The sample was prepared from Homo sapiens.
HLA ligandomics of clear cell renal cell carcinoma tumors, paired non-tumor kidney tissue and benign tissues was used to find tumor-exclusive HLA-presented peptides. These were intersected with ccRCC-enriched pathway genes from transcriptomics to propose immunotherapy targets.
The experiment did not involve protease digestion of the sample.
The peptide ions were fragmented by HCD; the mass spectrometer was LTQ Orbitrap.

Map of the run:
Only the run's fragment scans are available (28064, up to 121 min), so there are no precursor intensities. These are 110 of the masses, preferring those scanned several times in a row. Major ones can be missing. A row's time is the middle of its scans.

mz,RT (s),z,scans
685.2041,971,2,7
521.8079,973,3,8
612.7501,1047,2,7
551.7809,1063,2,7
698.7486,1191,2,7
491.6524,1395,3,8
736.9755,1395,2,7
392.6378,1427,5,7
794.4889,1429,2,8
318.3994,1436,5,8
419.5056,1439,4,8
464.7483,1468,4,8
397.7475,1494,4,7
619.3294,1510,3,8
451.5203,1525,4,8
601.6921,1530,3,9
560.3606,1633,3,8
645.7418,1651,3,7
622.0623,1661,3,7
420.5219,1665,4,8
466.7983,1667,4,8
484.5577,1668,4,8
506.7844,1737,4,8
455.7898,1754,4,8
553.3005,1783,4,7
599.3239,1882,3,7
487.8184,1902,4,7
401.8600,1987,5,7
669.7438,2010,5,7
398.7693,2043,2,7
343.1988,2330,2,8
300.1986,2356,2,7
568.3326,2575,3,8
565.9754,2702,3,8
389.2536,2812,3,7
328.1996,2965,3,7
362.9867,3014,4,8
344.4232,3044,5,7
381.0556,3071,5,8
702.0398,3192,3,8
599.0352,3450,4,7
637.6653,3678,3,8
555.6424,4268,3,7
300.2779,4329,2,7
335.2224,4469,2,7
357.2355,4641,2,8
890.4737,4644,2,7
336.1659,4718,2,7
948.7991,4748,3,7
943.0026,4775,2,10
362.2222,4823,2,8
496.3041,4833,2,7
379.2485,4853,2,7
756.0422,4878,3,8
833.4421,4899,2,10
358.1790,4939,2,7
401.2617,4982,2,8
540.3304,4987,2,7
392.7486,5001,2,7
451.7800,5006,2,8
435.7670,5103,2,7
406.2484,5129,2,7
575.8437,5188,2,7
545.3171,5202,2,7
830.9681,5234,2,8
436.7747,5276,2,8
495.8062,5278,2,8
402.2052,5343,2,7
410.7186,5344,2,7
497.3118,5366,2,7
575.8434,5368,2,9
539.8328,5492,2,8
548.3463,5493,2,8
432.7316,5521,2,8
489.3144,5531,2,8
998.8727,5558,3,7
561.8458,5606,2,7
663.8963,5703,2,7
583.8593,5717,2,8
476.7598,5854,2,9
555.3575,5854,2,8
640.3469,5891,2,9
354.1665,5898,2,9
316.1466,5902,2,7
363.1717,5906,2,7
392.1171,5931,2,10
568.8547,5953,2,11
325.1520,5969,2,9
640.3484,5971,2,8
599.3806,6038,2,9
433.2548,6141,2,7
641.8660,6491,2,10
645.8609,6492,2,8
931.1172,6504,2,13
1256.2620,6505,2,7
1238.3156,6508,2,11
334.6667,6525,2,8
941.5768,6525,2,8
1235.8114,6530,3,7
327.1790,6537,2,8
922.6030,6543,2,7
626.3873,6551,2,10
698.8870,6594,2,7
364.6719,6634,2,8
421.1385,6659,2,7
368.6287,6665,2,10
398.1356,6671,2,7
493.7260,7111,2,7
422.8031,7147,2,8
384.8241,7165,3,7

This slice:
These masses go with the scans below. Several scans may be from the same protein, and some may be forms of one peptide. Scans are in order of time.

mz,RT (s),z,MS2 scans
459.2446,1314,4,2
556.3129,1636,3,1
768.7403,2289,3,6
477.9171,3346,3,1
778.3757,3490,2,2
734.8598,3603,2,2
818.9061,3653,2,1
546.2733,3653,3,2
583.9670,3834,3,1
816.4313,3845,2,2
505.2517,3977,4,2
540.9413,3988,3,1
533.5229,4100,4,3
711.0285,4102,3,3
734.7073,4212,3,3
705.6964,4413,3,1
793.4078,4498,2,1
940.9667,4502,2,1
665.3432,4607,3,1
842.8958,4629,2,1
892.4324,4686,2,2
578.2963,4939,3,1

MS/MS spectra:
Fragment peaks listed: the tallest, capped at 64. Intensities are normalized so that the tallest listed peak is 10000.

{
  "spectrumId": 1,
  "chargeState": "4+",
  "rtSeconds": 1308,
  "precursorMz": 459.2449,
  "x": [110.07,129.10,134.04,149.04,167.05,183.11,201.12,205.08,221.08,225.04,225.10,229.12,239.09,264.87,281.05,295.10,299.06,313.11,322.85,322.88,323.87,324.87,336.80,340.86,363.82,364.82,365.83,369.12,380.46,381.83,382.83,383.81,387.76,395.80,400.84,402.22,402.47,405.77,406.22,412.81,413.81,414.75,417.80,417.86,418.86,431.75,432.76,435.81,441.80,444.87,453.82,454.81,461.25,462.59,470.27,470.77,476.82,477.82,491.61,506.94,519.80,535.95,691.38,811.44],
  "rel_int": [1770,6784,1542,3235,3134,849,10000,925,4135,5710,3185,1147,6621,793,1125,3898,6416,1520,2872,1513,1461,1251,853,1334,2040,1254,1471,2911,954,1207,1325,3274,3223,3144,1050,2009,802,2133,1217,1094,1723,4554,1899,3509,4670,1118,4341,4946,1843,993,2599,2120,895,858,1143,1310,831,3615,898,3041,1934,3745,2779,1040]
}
Ions assigned: 110.07 imm. H | 134.04 y1 | 201.12 a2 | 205.08 y2 | 229.12 b2 | 380.46 y15⁴⁺ | 402.22 y16⁴⁺ | 402.47 y16⁴⁺ M+1 | 406.22 y8²⁺ | 461.25 y14³⁺ | 470.27 y9²⁺ | 470.77 y9²⁺ M+1 | 506.94 y15³⁺ | 519.80 y10²⁺ | 535.95 y16³⁺ | 691.38 y14²⁺ | 811.44 y8
Interpretation: DLSHGSAQVKGHGKKVAD [very likely]

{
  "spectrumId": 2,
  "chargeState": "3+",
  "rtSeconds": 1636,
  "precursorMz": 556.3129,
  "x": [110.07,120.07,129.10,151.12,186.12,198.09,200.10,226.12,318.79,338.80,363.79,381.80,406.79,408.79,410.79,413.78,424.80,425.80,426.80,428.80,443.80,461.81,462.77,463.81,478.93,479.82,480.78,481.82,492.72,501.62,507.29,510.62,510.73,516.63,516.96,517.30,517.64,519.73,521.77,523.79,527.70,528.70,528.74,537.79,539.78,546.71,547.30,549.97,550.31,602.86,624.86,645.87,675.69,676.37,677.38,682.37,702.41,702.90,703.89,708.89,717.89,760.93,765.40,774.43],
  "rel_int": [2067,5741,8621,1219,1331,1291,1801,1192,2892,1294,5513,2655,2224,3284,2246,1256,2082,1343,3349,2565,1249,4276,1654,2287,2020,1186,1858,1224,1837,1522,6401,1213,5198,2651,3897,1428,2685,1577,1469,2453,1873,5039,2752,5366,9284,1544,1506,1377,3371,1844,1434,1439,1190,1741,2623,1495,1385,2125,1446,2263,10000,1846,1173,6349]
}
Ions assigned: 110.07 imm. H | 120.07 y1 | 198.09 b3-H2O | 550.31 prec-H2O³⁺ | 624.86 b13²⁺ | 682.37 b14²⁺ | 708.89 b15-H2O²⁺ | 717.89 b15²⁺ | 765.40 b8 | 774.43 b16²⁺
Interpretation: GSAQVKGHGKKVADALT [very likely]

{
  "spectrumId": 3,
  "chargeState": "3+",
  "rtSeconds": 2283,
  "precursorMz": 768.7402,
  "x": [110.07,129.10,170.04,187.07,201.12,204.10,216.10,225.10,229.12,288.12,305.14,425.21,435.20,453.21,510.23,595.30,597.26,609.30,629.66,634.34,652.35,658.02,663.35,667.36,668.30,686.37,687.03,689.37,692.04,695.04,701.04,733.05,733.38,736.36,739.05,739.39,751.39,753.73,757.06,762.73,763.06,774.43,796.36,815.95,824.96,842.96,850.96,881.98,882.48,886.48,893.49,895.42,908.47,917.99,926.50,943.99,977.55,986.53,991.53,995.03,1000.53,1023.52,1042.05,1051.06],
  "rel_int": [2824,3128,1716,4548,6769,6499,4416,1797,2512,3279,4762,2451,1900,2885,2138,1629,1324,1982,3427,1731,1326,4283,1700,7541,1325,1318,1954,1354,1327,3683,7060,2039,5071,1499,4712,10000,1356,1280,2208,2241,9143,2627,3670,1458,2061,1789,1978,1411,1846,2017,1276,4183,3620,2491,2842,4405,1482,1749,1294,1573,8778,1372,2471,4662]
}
Ions assigned: 110.07 imm. H | 187.07 y2-NH3 | 201.12 a2 | 204.10 y2 | 216.10 internal TN | 225.10 internal SH | 229.12 b2 | 288.12 y3-NH3 | 305.14 y3 | 425.21 a4 | 435.20 b4-H2O | 453.21 b4 | 510.23 b5 | 597.26 b6 | 609.30 b12²⁺ | 668.30 b7 | 762.73 prec-H2O³⁺ | 763.06 prec-NH3³⁺ | 796.36 b8 | 850.96 b17²⁺ | 895.42 b9 | 908.47 b18²⁺ | 917.99 y19-NH3²⁺ | 926.50 y19²⁺ | 943.99 b19²⁺ | 991.53 b20-H2O²⁺ | 995.03 y20²⁺ | 1000.53 b20²⁺ | 1023.52 b10 | 1042.05 b21-H2O²⁺ | 1051.06 b21²⁺
Interpretation: DLSHGSAQVKGHGKKVADALTNA [near certain]

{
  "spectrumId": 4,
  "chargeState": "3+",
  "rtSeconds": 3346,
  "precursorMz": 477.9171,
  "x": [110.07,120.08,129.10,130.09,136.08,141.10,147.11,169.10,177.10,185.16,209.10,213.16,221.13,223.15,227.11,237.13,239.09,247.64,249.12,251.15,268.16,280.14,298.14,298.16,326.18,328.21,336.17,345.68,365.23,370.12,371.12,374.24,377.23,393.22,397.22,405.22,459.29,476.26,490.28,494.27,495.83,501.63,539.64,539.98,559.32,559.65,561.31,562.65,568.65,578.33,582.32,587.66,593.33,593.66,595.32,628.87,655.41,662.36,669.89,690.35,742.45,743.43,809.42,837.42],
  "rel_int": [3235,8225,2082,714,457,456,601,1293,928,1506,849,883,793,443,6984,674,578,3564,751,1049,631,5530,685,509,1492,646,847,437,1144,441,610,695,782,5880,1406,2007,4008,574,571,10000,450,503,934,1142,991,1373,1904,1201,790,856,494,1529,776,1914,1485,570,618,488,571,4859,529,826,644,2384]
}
Ions assigned: 110.07 imm. H | 120.08 imm. F | 141.10 internal PA-CO | 169.10 internal PA | 209.10 y2-H2O | 221.13 internal FT-CO | 223.15 internal HL-CO | 227.11 y2 | 237.13 internal VH | 247.64 y5²⁺ | 249.12 internal FT | 251.15 internal HL | 268.16 internal PAV | 280.14 b3 | 298.14 internal PAE | 298.16 y6²⁺ | 326.18 y3 | 345.68 b7²⁺ | 365.23 a4 | 393.22 b4 | 397.22 y4 | 405.22 internal PAVH | 490.28 b5 | 494.27 y5 | 561.31 b6 | 595.32 y6 | 662.36 a7 | 690.35 b7 | 809.42 a8 | 837.42 b8
Interpretation: AAHLPAEFTPAVHA [near certain]

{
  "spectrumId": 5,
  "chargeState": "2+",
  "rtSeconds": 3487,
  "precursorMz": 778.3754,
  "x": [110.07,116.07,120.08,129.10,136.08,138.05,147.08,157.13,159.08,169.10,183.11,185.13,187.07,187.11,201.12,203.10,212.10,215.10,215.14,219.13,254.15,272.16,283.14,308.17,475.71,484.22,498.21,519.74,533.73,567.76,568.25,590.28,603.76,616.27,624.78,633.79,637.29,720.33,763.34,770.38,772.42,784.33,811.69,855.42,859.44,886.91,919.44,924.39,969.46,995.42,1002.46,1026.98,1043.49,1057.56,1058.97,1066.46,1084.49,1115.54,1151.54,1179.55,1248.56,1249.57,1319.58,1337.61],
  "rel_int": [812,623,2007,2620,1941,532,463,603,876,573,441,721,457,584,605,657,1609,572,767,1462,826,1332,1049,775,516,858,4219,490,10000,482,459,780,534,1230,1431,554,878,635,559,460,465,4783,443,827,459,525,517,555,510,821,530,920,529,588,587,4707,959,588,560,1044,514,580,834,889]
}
Ions assigned: 110.07 imm. H | 157.13 internal AL-CO | 159.08 internal SA | 185.13 internal AL | 187.11 internal VD-CO | 201.12 y2-H2O | 212.10 internal PN | 215.10 internal VD | 219.13 y2 | 272.16 y3-H2O | 283.14 internal PNA | 308.17 b3 | 498.21 b9²⁺ | 533.73 b10²⁺ | 590.28 b11²⁺ | 624.78 b12-H2O²⁺ | 633.79 b12²⁺ | 637.29 b6 | 720.33 y14-NH3²⁺ | 784.33 b7 | 995.42 b9 | 1002.46 b10-CH4SO | 1066.46 b10 | 1115.54 b11-CH4SO | 1151.54 a11 | 1179.55 b11 | 1248.56 y12 | 1249.57 y12 M+1 | 1337.61 b13
Interpretation: VAHVDDM[Oxidation]PNALSALS [near certain]

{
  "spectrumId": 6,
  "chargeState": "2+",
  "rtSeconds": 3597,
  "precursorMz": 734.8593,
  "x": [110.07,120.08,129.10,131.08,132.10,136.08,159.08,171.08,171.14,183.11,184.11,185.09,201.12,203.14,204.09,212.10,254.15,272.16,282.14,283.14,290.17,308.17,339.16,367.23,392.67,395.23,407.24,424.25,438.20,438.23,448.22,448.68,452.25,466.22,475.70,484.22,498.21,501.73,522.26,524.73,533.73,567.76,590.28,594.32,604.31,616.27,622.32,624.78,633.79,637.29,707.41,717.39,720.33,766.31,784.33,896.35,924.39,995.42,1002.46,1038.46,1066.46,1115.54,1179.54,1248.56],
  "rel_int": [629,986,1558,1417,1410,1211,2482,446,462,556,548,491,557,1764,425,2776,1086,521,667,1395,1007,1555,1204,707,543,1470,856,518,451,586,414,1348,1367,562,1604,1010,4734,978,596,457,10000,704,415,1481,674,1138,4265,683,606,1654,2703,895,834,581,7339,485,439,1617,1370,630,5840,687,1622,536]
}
Compared with scan 5, this peptide measures about 87.03 Da lighter. Shared peaks include that scan's b7, b9, b9²⁺, b10, b10²⁺, b11, b11²⁺ and b12²⁺. Shifted by that mass: scan 5's y2 to 132.10 (y1 here).
Ions assigned: 110.07 imm. H | 131.08 internal SA-CO | 132.10 y1 | 159.08 internal SA | 183.11 internal LS-H2O | 184.11 internal PN-CO | 201.12 internal LS | 203.14 y2 | 212.10 internal PN | 272.16 y3-H2O | 283.14 internal PNA | 290.17 y3 | 308.17 b3 | 392.67 b7²⁺ | 407.24 b4 | 498.21 b9²⁺ | 522.26 b5 | 524.73 b10-H2O²⁺ | 533.73 b10²⁺ | 590.28 b11²⁺ | 624.78 b12-H2O²⁺ | 633.79 b12²⁺ | 637.29 b6 | 720.33 b7-CH4SO | 766.31 b7-H2O | 784.33 b7 | 995.42 b9 | 1002.46 b10-CH4SO | 1038.46 a10 | 1066.46 b10 | 1115.54 b11-CH4SO | 1179.54 b11 | 1248.56 b12-H2O
Interpretation: VAHVDDM[Oxidation]PNALSAL [near certain]

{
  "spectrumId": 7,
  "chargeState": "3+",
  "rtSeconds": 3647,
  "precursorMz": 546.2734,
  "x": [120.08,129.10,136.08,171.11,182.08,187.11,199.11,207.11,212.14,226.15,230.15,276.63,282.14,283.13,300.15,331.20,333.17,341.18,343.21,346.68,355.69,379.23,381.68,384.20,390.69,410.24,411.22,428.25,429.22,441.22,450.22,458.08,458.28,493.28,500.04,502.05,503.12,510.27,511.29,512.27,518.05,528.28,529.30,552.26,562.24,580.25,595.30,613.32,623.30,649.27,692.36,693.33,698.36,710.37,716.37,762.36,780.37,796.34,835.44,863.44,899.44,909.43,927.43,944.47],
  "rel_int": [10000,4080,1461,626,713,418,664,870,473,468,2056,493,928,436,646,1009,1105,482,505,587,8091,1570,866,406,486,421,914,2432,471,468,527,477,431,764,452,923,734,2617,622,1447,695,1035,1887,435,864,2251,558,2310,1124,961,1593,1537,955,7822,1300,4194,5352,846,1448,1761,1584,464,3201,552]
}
Ions assigned: 120.08 imm. F | 136.08 imm. Y | 171.11 internal PT-CO | 182.08 y1 | 199.11 internal PT | 212.14 internal TK-H2O | 230.15 internal TK | 282.14 internal PTT-H2O | 283.13 y2 | 300.15 internal PTT | 331.20 internal TTK | 346.68 y6-H2O²⁺ | 355.69 y6²⁺ | 381.68 b6-H2O²⁺ | 390.69 b6²⁺ | 411.22 y3 | 428.25 internal PTTK | 429.22 y7²⁺ | 512.27 y4 | 529.30 internal PTTKT | 552.26 a4 | 562.24 b4-H2O | 580.25 b4 | 595.30 y5-H2O | 613.32 y5 | 692.36 y6-H2O | 693.33 b5 | 710.37 y6 | 716.37 b6-CH4SO | 762.36 b6-H2O | 780.37 b6 | 863.44 b7-CH4SO | 899.44 a7 | 909.43 b7-H2O | 927.43 b7 | 944.47 y8
Interpretation: ERM[Oxidation]FLSFPTTKTY [near certain]

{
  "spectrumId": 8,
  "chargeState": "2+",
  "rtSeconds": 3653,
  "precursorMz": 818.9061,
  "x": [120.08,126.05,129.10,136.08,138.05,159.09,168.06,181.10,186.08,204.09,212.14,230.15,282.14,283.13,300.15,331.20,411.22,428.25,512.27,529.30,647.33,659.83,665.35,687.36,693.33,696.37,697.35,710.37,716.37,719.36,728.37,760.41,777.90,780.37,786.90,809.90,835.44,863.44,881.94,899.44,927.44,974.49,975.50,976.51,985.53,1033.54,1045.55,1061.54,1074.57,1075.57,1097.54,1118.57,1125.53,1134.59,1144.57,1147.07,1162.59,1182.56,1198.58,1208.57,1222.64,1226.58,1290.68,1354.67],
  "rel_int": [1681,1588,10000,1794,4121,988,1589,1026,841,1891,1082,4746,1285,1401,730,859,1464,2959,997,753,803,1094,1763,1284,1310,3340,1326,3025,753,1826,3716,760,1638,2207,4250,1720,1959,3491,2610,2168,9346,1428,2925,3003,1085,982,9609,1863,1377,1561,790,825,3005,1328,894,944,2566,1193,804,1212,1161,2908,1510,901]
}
The same neutral mass as scan 7, at another charge and at about the same time. The peaks in common include that scan's b5, b6, b7, y2, y3, y4 and y6.
Ions assigned: 120.08 imm. F | 136.08 imm. Y | 282.14 internal PTT-H2O | 283.13 y2 | 300.15 internal PTT | 331.20 internal TTK | 411.22 y3 | 428.25 internal PTTK | 512.27 y4 | 529.30 internal PTTKT | 693.33 b5 | 710.37 y6 | 716.37 b6-CH4SO | 719.36 b12-H2O²⁺ | 728.37 b12²⁺ | 780.37 b6 | 786.90 prec-CH4SO²⁺ | 809.90 prec-H2O²⁺ | 863.44 b7-CH4SO | 899.44 a7 | 927.44 b7 | 1061.54 b9-CH4SO | 1097.54 a9 | 1125.53 b9 | 1162.59 b10-CH4SO | 1198.58 a10 | 1208.57 b10-H2O | 1226.58 b10 | 1290.68 b11-CH4SO | 1354.67 b11
Interpretation: ERM[Oxidation]FLSFPTTKTY [near certain]

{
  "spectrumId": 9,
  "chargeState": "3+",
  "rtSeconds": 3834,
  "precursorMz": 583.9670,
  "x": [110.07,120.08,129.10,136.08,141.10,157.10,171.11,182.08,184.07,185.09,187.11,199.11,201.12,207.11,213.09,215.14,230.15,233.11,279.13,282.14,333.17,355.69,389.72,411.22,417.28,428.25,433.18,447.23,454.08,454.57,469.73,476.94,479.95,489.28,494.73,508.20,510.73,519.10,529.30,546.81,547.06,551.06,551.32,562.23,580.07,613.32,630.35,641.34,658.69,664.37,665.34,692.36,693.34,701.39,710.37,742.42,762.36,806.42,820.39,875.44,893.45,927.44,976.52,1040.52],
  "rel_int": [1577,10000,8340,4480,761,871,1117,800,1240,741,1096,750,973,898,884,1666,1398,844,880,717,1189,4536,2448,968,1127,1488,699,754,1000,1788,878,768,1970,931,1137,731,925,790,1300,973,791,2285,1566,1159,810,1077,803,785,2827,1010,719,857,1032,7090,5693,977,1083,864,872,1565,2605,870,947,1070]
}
Compared with scan 7, this peptide measures about 113.08 Da heavier. Recurring here: that scan's y1, y3, y5, y6 and y6²⁺. Moved by the same mass, divided by the ion's charge: that scan's b4 to 693.34 (b5 here), b5 to 806.42 (b6 here), b6 to 893.45 (b7 here), b6²⁺ to 447.23 (b7²⁺ here), b7 to 1040.52 (b8 here).
Ions assigned: 120.08 imm. F | 136.08 imm. Y | 182.08 y1 | 215.14 a2 | 355.69 y6²⁺ | 411.22 y3 | 428.25 internal PTTK | 433.18 internal ERM[Oxidation] | 447.23 b7²⁺ | 529.30 internal PTTKT | 613.32 y5 | 665.34 a5 | 692.36 y6-H2O | 693.34 b5 | 710.37 y6 | 742.42 b6-CH4SO | 806.42 b6 | 875.44 b7-H2O | 893.45 b7 | 927.44 y8-NH3 | 976.52 b8-CH4SO | 1040.52 b8
Interpretation: LERM[Oxidation]FLSFPTTKTY [near certain]

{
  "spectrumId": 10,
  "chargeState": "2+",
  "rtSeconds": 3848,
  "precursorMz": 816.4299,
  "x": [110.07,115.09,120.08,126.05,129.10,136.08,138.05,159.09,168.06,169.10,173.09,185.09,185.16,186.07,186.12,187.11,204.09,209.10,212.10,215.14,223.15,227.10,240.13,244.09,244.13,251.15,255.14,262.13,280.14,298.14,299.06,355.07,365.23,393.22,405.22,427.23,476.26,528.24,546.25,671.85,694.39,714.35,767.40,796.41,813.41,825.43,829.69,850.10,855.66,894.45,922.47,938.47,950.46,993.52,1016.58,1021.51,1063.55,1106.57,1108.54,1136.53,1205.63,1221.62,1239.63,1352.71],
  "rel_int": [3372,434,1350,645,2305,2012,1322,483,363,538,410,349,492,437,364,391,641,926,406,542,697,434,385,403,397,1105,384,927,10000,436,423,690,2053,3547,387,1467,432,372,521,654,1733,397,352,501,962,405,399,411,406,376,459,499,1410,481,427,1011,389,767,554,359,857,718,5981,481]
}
Against scan 4, this peptide measures about 200.12 Da heavier. The peaks in common include that scan's b3 and b4. Shifted by that mass: that scan's y2 to 427.23 (y4 here), y5 to 694.39 (y7 here).
Ions assigned: 110.07 imm. H | 115.09 a2 | 120.08 imm. F | 169.10 internal PA | 209.10 internal AH | 223.15 internal HL-CO | 251.15 internal HL | 262.13 b3-H2O | 280.14 b3 | 298.14 internal PAE | 365.23 a4 | 393.22 b4 | 405.22 internal PAVH | 427.23 y4 | 476.26 internal PAVHA | 546.25 internal PAEFT | 671.85 b13²⁺ | 694.39 y7 | 938.47 b9 | 1106.57 b11 | 1205.63 b12 | 1221.62 y12-H2O | 1239.63 y12 | 1352.71 y13
Interpretation: AAHLPAEFTPAVHASL [very likely]

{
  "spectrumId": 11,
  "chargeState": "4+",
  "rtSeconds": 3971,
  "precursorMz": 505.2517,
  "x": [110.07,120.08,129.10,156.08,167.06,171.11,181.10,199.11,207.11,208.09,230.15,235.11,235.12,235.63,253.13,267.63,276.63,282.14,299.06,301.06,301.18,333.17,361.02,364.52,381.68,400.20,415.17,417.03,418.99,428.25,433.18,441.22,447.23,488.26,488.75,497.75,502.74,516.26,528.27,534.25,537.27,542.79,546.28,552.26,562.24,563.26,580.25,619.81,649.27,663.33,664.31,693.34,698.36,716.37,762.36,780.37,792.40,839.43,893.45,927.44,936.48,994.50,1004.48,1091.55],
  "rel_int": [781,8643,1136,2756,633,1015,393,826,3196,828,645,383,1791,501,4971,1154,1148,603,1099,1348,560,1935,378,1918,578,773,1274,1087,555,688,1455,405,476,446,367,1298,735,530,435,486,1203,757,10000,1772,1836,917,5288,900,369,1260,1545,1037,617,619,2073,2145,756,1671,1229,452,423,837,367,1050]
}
Relative to scan 7, the neutral mass is about 381.18 Da heavier. Shared peaks include scan 7's b4, b5, b6 and b7. Moved by the same mass: scan 7's y1 to 563.26 (y4 here), y2 to 664.31 (y5 here), y3 to 792.40 (y6 here), y4 to 893.45 (y7 here), y5 to 994.50 (y8 here).
Ions assigned: 110.07 imm. H | 120.08 imm. F | 156.08 y1 | 171.11 internal PT-CO | 181.10 internal PT-H2O | 199.11 internal PT | 207.11 internal SF-CO | 208.09 b3-H2O²⁺ | 230.15 internal TK | 235.11 internal SF | 235.12 y2-H2O | 253.13 y2 | 364.52 y9³⁺ | 381.68 b6-H2O²⁺ | 400.20 y3 | 415.17 b3-H2O | 428.25 internal PTTK | 433.18 b3 | 447.23 y7²⁺ | 488.75 y8-H2O²⁺ | 497.75 y8²⁺ | 516.26 b4-CH4SO | 537.27 y9-H2O²⁺ | 546.28 y9²⁺ | 552.26 a4 | 562.24 b4-H2O | 563.26 y4 | 580.25 b4 | 619.81 y10²⁺ | 663.33 y11²⁺ | 664.31 y5 | 693.34 b5 | 716.37 b6-CH4SO | 762.36 b6-H2O | 780.37 b6 | 792.40 y6 | 893.45 y7 | 927.44 b7 | 994.50 y8 | 1091.55 y9
Interpretation: ERM[Oxidation]FLSFPTTKTYFPH [near certain]

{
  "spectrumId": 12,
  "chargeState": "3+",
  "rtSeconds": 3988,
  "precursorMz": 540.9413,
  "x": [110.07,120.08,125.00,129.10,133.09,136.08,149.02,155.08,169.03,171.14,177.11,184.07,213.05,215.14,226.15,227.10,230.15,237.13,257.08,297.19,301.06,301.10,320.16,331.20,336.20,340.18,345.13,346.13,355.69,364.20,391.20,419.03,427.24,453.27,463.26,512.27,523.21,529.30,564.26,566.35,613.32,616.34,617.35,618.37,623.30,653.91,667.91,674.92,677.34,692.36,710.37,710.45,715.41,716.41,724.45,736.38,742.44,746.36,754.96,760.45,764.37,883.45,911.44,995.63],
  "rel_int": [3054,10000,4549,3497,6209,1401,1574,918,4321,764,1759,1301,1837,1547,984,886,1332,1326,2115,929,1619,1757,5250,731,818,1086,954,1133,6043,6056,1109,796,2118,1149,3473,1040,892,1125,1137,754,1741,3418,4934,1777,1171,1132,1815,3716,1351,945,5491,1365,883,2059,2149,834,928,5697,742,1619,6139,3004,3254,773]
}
Against scan 8, this peptide measures about 16.00 Da lighter. The peaks in common include scan 8's y4 and y6. Shifted by that mass: scan 8's b5 to 677.34, b6 to 764.37, b7 to 911.44.
Ions assigned: 120.08 imm. F | 136.08 imm. Y | 331.20 internal TTK | 355.69 y6²⁺ | 512.27 y4 | 529.30 internal PTTKT | 564.26 b4 | 613.32 y5 | 677.34 b5 | 692.36 y6-H2O | 710.37 y6 | 736.38 a6 | 746.36 b6-H2O | 764.37 b6 | 883.45 a7 | 911.44 b7
Interpretation: ERMFLSFPTTKTY [near certain]

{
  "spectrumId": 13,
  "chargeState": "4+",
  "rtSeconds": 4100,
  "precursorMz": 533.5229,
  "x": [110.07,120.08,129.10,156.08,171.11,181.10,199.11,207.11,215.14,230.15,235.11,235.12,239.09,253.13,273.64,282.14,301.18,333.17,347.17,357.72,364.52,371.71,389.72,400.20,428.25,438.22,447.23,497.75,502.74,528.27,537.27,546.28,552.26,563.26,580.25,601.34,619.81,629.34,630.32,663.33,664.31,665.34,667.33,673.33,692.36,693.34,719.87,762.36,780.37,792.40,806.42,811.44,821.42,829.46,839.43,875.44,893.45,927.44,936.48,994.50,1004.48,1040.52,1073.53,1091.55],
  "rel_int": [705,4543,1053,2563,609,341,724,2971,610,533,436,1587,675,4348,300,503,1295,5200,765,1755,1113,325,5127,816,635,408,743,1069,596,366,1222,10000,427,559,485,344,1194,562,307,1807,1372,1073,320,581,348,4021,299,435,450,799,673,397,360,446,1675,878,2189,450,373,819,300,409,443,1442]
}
Against scan 11, this peptide measures about 113.08 Da heavier. Shared peaks include that scan's y4, y5, y6, y8, y8²⁺, y9, y9³⁺ and y11²⁺. Shifted by that mass: scan 11's b4 to 693.34 (b5 here), b5 to 806.42 (b6 here), b6 to 893.45 (b7 here), b7 to 1040.52 (b8 here).
Ions assigned: 110.07 imm. H | 120.08 imm. F | 156.08 y1 | 171.11 internal PT-CO | 181.10 internal PT-H2O | 199.11 internal PT | 207.11 internal SF-CO | 215.14 a2 | 230.15 internal TK | 235.11 internal SF | 235.12 y2-H2O | 253.13 y2 | 273.64 b4²⁺ | 347.17 b5²⁺ | 364.52 y9³⁺ | 400.20 y3 | 428.25 internal PTTK | 438.22 b7-H2O²⁺ | 447.23 b7²⁺ | 497.75 y8²⁺ | 537.27 y9-H2O²⁺ | 563.26 y4 | 580.25 internal ERM[Oxidation]F | 619.81 b10²⁺ | 629.34 b5-CH4SO | 630.32 y15³⁺ | 663.33 y11²⁺ | 664.31 y5 | 665.34 a5 | 673.33 y16³⁺ | 692.36 internal PTTKTY | 693.34 b5 | 719.87 y12²⁺ | 792.40 y6 | 806.42 b6 | 829.46 b7-CH4SO | 875.44 b7-H2O | 893.45 b7 | 994.50 y8 | 1040.52 b8 | 1073.53 y9-H2O | 1091.55 y9
Interpretation: LERM[Oxidation]FLSFPTTKTYFPH [near certain]

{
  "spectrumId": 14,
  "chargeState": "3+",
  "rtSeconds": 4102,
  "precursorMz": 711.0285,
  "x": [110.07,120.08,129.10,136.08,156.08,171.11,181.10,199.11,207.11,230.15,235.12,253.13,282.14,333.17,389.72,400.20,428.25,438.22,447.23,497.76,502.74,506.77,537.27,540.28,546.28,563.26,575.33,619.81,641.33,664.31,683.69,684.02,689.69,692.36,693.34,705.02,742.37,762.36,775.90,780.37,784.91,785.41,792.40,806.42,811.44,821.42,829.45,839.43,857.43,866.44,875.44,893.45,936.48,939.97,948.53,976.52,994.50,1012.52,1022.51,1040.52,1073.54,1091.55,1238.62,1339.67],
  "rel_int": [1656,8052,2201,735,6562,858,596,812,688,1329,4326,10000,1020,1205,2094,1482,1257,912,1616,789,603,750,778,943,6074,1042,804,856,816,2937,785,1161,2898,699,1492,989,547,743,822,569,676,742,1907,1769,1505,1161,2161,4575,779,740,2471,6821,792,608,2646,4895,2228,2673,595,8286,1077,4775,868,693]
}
The same neutral mass as scan 13, at another charge and at about the same time. Recurring here: that scan's y1, y2, y3, y4, y5, y6, y8 and y9.
Ions assigned: 110.07 imm. H | 120.08 imm. F | 136.08 imm. Y | 156.08 y1 | 171.11 internal PT-CO | 181.10 internal PT-H2O | 199.11 internal PT | 230.15 internal TK | 235.12 y2-H2O | 253.13 y2 | 400.20 y3 | 428.25 internal PTTK | 438.22 b7-H2O²⁺ | 447.23 b7²⁺ | 537.27 y9-H2O²⁺ | 540.28 internal KTYF | 563.26 y4 | 619.81 b10²⁺ | 664.31 y5 | 689.69 prec-CH4SO³⁺ | 692.36 internal PTTKTY | 693.34 b5 | 705.02 prec-H2O³⁺ | 775.90 b13-H2O²⁺ | 784.91 b13²⁺ | 785.41 b13²⁺ M+1 | 792.40 y6 | 806.42 b6 | 829.45 b7-CH4SO | 857.43 b14-H2O²⁺ | 866.44 b14²⁺ | 875.44 b7-H2O | 893.45 b7 | 939.97 b15²⁺ | 976.52 b8-CH4SO | 994.50 y8 | 1012.52 a8 | 1022.51 b8-H2O | 1040.52 b8 | 1073.54 y9-H2O | 1091.55 y9 | 1238.62 b10 | 1339.67 b11
Interpretation: LERM[Oxidation]FLSFPTTKTYFPH [near certain]

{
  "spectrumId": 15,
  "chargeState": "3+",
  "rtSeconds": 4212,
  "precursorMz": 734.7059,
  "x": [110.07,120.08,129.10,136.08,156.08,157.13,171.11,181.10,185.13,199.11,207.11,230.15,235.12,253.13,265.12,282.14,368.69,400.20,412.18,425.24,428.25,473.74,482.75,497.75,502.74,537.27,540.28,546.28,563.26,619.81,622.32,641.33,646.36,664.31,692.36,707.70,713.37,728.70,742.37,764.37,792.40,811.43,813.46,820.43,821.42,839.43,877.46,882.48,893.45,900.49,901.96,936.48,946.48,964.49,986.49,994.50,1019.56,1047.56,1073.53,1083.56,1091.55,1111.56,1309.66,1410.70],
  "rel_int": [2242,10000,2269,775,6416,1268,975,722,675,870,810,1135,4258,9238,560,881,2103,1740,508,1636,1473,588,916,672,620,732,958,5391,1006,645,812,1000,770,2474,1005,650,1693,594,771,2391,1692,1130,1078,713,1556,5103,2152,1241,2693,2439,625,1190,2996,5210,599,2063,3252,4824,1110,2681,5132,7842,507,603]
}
Against scan 14, this peptide measures about 71.03 Da heavier. Recurring here: scan 14's y1, y2, y3, y4, y5, y6, y8 and y9. Moved by the same mass, divided by the ion's charge: that scan's b5 to 764.37 (b6 here), b6 to 877.46 (b7 here), b7 to 964.49 (b8 here), b7²⁺ to 482.75 (b8²⁺ here), b8 to 1111.56 (b9 here).
Ions assigned: 110.07 imm. H | 120.08 imm. F | 136.08 imm. Y | 156.08 y1 | 157.13 a2 | 171.11 internal PT-CO | 181.10 internal PT-H2O | 185.13 b2 | 199.11 internal PT | 230.15 internal TK | 235.12 y2-H2O | 253.13 y2 | 265.12 internal TY | 400.20 y3 | 412.18 internal TYF | 428.25 internal PTTK | 473.74 b8-H2O²⁺ | 482.75 b8²⁺ | 497.75 y8²⁺ | 537.27 y9-H2O²⁺ | 540.28 internal KTYF | 546.28 y9²⁺ | 563.26 y4 | 619.81 y10²⁺ | 664.31 y5 | 692.36 internal PTTKTY | 713.37 prec-CH4SO³⁺ | 728.70 prec-H2O³⁺ | 764.37 b6 | 792.40 y6 | 811.43 b14-H2O²⁺ | 813.46 b7-CH4SO | 820.43 b14²⁺ | 877.46 b7 | 893.45 y7 | 900.49 b8-CH4SO | 901.96 b15²⁺ | 946.48 b8-H2O | 964.49 b8 | 994.50 y8 | 1047.56 b9-CH4SO | 1073.53 y9-H2O | 1083.56 a9 | 1091.55 y9 | 1111.56 b9 | 1309.66 b11 | 1410.70 b12
Interpretation: ALERM[Oxidation]FLSFPTTKTYFPH [near certain]

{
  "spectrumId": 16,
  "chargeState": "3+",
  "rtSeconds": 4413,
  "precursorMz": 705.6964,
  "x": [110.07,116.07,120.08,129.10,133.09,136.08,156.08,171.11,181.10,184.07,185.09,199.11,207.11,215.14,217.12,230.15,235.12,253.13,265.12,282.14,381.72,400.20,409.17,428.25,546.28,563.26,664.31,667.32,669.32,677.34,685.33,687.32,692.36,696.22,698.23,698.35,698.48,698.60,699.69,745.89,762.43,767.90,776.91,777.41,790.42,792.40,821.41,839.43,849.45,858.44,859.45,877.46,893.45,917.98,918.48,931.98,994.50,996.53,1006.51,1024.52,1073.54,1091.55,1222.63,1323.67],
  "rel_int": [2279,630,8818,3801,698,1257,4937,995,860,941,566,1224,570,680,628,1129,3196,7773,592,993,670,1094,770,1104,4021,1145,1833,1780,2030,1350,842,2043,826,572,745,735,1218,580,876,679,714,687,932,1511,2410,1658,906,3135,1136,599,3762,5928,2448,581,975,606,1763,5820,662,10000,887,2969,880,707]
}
Compared with scan 13, the neutral mass is about 16.00 Da lighter. The peaks in common include scan 13's y1, y2, y3, y4, y5, y6, y8 and y9. Shifted by that mass: scan 13's b5 to 677.34, b6 to 790.42, b7 to 877.46, b8 to 1024.52.
Ions assigned: 110.07 imm. H | 120.08 imm. F | 136.08 imm. Y | 156.08 y1 | 171.11 internal PT-CO | 181.10 internal PT-H2O | 199.11 internal PT | 215.14 a2 | 230.15 internal TK | 235.12 y2-H2O | 253.13 y2 | 265.12 internal TY | 400.20 y3 | 428.25 internal PTTK | 546.28 y9²⁺ | 563.26 y4 | 664.31 y5 | 677.34 b5 | 692.36 internal PTTKTY | 699.69 prec-H2O³⁺ | 762.43 a6 | 767.90 b13-H2O²⁺ | 776.91 b13²⁺ | 777.41 b13²⁺ M+1 | 790.42 b6 | 792.40 y6 | 858.44 b14²⁺ | 859.45 b7-H2O | 877.46 b7 | 893.45 y7 | 931.98 b15²⁺ | 994.50 y8 | 996.53 a8 | 1006.51 b8-H2O | 1024.52 b8 | 1073.54 y9-H2O | 1091.55 y9 | 1222.63 b10 | 1323.67 b11
Interpretation: LERMFLSFPTTKTYFPH [near certain]

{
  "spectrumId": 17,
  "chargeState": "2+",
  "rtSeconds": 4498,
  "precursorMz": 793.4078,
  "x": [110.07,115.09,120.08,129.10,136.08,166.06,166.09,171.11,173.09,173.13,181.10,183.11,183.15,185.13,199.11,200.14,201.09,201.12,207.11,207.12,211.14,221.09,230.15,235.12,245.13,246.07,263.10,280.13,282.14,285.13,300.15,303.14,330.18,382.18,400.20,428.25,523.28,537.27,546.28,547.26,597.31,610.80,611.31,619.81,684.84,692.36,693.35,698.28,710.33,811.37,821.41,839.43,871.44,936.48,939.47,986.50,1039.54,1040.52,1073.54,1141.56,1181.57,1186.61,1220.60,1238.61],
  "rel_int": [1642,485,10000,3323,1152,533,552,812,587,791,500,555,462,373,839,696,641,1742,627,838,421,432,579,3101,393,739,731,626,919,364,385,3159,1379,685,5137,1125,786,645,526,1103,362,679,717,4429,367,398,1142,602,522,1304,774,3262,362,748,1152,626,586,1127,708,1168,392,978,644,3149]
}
Ions assigned: 110.07 imm. H | 120.08 imm. F | 136.08 imm. Y | 166.09 y1 | 171.11 internal PT-CO | 173.13 a2 | 181.10 internal PT-H2O | 183.11 b2-H2O | 199.11 internal PT | 201.12 b2 | 207.12 internal PH-CO | 230.15 internal TK | 235.12 internal PH | 245.13 internal FP | 282.14 internal PTT-H2O | 285.13 y2-H2O | 300.15 internal PTT | 303.14 y2 | 330.18 b3-H2O | 382.18 y3-H2O | 400.20 y3 | 428.25 internal PTTK | 547.26 y4 | 610.80 y10-H2O²⁺ | 611.31 y10-H2O²⁺ M+1 | 619.81 y10²⁺ | 692.36 internal PTTKTY | 693.35 y11²⁺ | 710.33 y5 | 811.37 y6 | 939.47 y7 | 1039.54 b9 | 1040.52 y8 | 1141.56 y9 | 1186.61 b10 | 1220.60 y10-H2O | 1238.61 y10
Interpretation: LSFPTTKTYFPHF [near certain]

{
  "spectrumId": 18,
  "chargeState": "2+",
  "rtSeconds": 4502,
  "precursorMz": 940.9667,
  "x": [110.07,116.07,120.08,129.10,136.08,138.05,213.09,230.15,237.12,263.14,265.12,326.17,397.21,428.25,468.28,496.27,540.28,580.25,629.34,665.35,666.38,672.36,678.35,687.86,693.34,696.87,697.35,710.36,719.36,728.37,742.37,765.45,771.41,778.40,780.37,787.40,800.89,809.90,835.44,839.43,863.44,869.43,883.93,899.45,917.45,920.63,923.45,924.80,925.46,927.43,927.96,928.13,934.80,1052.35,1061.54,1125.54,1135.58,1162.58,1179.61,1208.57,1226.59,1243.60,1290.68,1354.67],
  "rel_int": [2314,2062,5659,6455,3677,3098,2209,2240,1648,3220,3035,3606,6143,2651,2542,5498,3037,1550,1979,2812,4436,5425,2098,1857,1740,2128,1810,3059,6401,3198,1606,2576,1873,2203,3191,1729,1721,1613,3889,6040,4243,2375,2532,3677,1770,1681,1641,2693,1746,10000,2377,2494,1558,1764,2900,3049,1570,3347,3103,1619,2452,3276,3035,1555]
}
Compared with scan 11, this peptide measures about 137.06 Da lighter. Recurring here: that scan's b4, b5, b6 and b7. Moved by the same mass: scan 11's y2 to 116.07 (y1 here), y3 to 263.14 (y2 here).
Ions assigned: 116.07 y1 | 120.08 imm. F | 136.08 imm. Y | 263.14 y2 | 428.25 internal PTTK | 540.28 internal KTYF | 580.25 b4 | 629.34 b5-CH4SO | 665.35 a5 | 693.34 b5 | 719.36 b12-H2O²⁺ | 728.37 b12²⁺ | 780.37 b6 | 800.89 b13-H2O²⁺ | 809.90 b13²⁺ | 839.43 y7-H2O | 863.44 b7-CH4SO | 927.43 b7 | 1061.54 b9-CH4SO | 1125.54 b9 | 1162.58 b10-CH4SO | 1208.57 b10-H2O | 1226.59 b10 | 1290.68 b11-CH4SO | 1354.67 b11
Interpretation: ERM[Oxidation]FLSFPTTKTYFP [near certain]

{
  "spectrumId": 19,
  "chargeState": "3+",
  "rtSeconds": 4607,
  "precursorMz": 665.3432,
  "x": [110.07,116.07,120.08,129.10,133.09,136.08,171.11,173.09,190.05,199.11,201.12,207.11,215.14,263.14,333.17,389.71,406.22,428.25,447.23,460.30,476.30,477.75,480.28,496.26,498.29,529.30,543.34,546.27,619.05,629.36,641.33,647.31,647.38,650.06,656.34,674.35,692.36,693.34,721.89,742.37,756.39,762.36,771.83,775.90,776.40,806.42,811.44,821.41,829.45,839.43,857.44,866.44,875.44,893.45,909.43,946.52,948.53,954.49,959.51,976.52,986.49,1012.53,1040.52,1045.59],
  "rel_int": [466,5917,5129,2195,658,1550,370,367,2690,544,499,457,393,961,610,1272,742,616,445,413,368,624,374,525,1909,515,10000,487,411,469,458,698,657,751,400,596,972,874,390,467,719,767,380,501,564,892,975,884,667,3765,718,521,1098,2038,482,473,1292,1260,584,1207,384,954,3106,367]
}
Relative to scan 18, the neutral mass is about 113.09 Da heavier. The peaks in common include that scan's y1 and y2. Moved by the same mass, divided by the ion's charge: that scan's b4 to 693.34 (b5 here), b5 to 806.42 (b6 here), b6 to 893.45 (b7 here), b7 to 1040.52 (b8 here), b13²⁺ to 866.44 (b14²⁺ here).
Ions assigned: 116.07 y1 | 120.08 imm. F | 136.08 imm. Y | 171.11 internal PT-CO | 199.11 internal PT | 201.12 internal LS | 215.14 a2 | 263.14 y2 | 428.25 internal PTTK | 447.23 b7²⁺ | 477.75 y8²⁺ | 529.30 internal PTTKT | 546.27 b4 | 692.36 internal PTTKTY | 693.34 b5 | 756.39 y6 | 775.90 b13-H2O²⁺ | 776.40 b13-NH3²⁺ | 806.42 b6 | 829.45 b7-CH4SO | 839.43 y7-H2O | 857.44 y7 | 866.44 b14²⁺ | 875.44 b7-H2O | 893.45 b7 | 954.49 y8 | 976.52 b8-CH4SO | 1012.53 a8 | 1040.52 b8
Interpretation: LERM[Oxidation]FLSFPTTKTYFP [near certain]

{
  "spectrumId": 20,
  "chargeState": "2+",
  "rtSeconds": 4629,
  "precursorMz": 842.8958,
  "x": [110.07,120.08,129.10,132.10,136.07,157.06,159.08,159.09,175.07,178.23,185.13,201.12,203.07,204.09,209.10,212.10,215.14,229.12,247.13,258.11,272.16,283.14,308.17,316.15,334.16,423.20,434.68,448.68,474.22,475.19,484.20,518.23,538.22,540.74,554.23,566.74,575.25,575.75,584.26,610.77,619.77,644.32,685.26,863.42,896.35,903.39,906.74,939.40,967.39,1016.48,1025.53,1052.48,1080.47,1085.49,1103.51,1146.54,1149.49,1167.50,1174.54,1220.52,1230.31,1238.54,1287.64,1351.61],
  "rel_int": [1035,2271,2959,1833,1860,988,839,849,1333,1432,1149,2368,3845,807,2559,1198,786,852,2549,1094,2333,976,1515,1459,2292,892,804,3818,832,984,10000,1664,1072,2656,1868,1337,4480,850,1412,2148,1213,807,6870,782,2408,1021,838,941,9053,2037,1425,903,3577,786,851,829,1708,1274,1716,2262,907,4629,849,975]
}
Ions assigned: 110.07 imm. H | 132.10 y1 | 159.08 internal SA | 175.07 internal SD-CO | 185.13 internal AL | 201.12 internal LS | 203.07 internal SD | 209.10 b2 | 212.10 internal PN | 229.12 y2-H2O | 247.13 y2 | 272.16 internal ALS | 283.14 internal PNA | 308.17 b3 | 316.15 y3-H2O | 334.16 y3 | 423.20 b4 | 448.68 b8²⁺ | 475.19 b9-H2O²⁺ | 484.20 b9²⁺ | 538.22 b5 | 540.74 b10²⁺ | 575.25 b11-H2O²⁺ | 575.75 b11-NH3²⁺ | 584.26 b11²⁺ | 610.77 b12-H2O²⁺ | 619.77 b12²⁺ | 685.26 b6 | 896.35 b8 | 903.39 b9-CH4SO | 967.39 b9 | 1016.48 b10-CH4SO | 1052.48 a10 | 1080.47 b10 | 1103.51 b11-CH4SO | 1149.49 b11-H2O | 1167.50 b11 | 1174.54 b12-CH4SO | 1220.52 b12-H2O | 1238.54 b12 | 1351.61 b13
Interpretation: AHVDDM[Oxidation]PNALSALSDL [near certain]

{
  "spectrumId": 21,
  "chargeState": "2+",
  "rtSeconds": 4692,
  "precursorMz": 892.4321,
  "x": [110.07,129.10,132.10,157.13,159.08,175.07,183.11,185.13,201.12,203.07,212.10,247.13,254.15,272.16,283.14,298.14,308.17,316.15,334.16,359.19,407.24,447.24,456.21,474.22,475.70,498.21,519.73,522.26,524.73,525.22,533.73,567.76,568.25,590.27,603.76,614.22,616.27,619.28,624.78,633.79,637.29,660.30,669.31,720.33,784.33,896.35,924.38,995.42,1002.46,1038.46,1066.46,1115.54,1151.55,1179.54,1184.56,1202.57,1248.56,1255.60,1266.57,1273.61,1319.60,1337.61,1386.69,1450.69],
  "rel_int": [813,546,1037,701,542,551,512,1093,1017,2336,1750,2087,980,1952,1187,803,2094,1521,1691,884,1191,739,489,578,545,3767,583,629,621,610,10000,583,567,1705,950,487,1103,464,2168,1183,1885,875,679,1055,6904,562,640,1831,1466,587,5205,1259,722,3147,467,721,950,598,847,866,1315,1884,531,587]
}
Relative to scan 20, this peptide measures about 99.07 Da heavier. Shared peaks include that scan's y1, y2 and y3. Moved by the same mass: scan 20's b2 to 308.17 (b3 here), b3 to 407.24 (b4 here), b4 to 522.26 (b5 here), b5 to 637.29 (b6 here), b6 to 784.33 (b7 here).
Ions assigned: 110.07 imm. H | 132.10 y1 | 157.13 internal AL-CO | 159.08 internal SA | 175.07 internal SD-CO | 183.11 internal LS-H2O | 185.13 internal AL | 201.12 internal LS | 203.07 internal SD | 212.10 internal PN | 247.13 y2 | 254.15 internal ALS-H2O | 272.16 internal ALS | 283.14 internal PNA | 308.17 b3 | 316.15 y3-H2O | 334.16 y3 | 359.19 internal SALS | 407.24 b4 | 447.24 y4 | 498.21 b9²⁺ | 522.26 b5 | 524.73 b10-H2O²⁺ | 525.22 b10-NH3²⁺ | 533.73 b10²⁺ | 590.27 b11²⁺ | 619.28 b6-H2O | 624.78 b12-H2O²⁺ | 633.79 b12²⁺ | 637.29 b6 | 660.30 b13-H2O²⁺ | 669.31 b13²⁺ | 720.33 b7-CH4SO | 784.33 b7 | 995.42 b9 | 1002.46 b10-CH4SO | 1038.46 a10 | 1066.46 b10 | 1115.54 b11-CH4SO | 1151.55 a11 | 1179.54 b11 | 1202.57 b12-CH4SO | 1248.56 b12-H2O | 1266.57 b12 | 1273.61 b13-CH4SO | 1319.60 b13-H2O | 1337.61 b13 | 1386.69 b14-CH4SO | 1450.69 b14
Interpretation: VAHVDDM[Oxidation]PNALSALSDL [near certain]

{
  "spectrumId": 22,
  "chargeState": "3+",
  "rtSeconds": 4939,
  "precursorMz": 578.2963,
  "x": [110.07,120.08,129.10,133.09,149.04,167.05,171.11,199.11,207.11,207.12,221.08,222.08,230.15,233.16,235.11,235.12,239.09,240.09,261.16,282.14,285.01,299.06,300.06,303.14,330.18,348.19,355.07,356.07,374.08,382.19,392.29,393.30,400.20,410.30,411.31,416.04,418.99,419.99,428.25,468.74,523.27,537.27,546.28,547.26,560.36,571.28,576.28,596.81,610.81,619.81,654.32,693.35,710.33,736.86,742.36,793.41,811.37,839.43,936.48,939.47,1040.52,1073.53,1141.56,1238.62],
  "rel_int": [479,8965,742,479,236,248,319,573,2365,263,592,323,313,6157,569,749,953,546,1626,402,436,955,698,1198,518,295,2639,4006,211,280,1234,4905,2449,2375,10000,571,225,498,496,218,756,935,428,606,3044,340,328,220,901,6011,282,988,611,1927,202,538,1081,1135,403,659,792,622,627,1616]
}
Relative to scan 17, this peptide measures about 147.07 Da heavier. Recurring here: scan 17's y5, y6, y7, y8, y9, y10, y10²⁺ and y11²⁺. Moved by the same mass: scan 17's b2 to 348.19 (b3 here).
Ions assigned: 110.07 imm. H | 120.08 imm. F | 171.11 internal PT-CO | 199.11 internal PT | 207.11 internal SF-CO | 207.12 internal PH-CO | 230.15 internal TK | 233.16 a2 | 235.11 internal SF | 235.12 internal PH | 261.16 b2 | 303.14 y2 | 330.18 b3-H2O | 348.19 b3 | 382.19 y3-H2O | 400.20 y3 | 428.25 internal PTTK | 547.26 y4 | 571.28 y9²⁺ | 610.81 y10-H2O²⁺ | 619.81 y10²⁺ | 693.35 y11²⁺ | 710.33 y5 | 736.86 y12²⁺ | 793.41 y13²⁺ | 811.37 y6 | 939.47 y7 | 1040.52 y8 | 1141.56 y9 | 1238.62 y10
Interpretation: FLSFPTTKTYFPHF [near certain]

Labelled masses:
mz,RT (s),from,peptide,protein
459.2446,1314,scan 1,DLSHGSAQVKGHGKKVAD,HBA1 (or a close relative)
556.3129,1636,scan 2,GSAQVKGHGKKVADALT,HBA1 (or a close relative)
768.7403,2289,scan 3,DLSHGSAQVKGHGKKVADALTNA,HBA1 (or a close relative)
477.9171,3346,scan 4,AAHLPAEFTPAVHA,HBA1 (or a close relative)
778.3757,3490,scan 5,VAHVDDM[Oxidation]PNALSALS,HBA1 (or a close relative)
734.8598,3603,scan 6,VAHVDDM[Oxidation]PNALSAL,HBA1 (or a close relative)
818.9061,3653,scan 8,ERM[Oxidation]FLSFPTTKTY,HBA1 (or a close relative)
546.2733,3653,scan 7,ERM[Oxidation]FLSFPTTKTY,HBA1 (or a close relative)
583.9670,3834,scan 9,LERM[Oxidation]FLSFPTTKTY,HBA1 (or a close relative)
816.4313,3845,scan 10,AAHLPAEFTPAVHASL,HBA1 (or a close relative)
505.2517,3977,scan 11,ERM[Oxidation]FLSFPTTKTYFPH,HBA1 (or a close relative)
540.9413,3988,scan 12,ERMFLSFPTTKTY,HBA1 (or a close relative)
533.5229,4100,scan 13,LERM[Oxidation]FLSFPTTKTYFPH,HBA1 (or a close relative)
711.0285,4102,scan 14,LERM[Oxidation]FLSFPTTKTYFPH,HBA1 (or a close relative)
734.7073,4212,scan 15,ALERM[Oxidation]FLSFPTTKTYFPH,HBA1 (or a close relative)
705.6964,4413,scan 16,LERMFLSFPTTKTYFPH,HBA1 (or a close relative)
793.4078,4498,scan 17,LSFPTTKTYFPHF,HBA1 (or a close relative)
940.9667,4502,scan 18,ERM[Oxidation]FLSFPTTKTYFP,HBA1 (or a close relative)
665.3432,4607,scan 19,LERM[Oxidation]FLSFPTTKTYFP,HBA1 (or a close relative)
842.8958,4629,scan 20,AHVDDM[Oxidation]PNALSALSDL,HBA1 (or a close relative)
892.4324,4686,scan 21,VAHVDDM[Oxidation]PNALSALSDL,HBA1 (or a close relative)
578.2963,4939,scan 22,FLSFPTTKTYFPHF,HBA1 (or a close relative)

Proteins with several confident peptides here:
- Scans 1, 2, 3, 4, 5, 6, 7, 8, 9, 10, 11, 12, 13, 14, 15, 16, 17, 18, 19, 20, 21 and 22: 18 peptides of Hemoglobin subunit alpha (HBA1, P69905). These scans cover residues 29-87 and 111-126 of its 142 residues.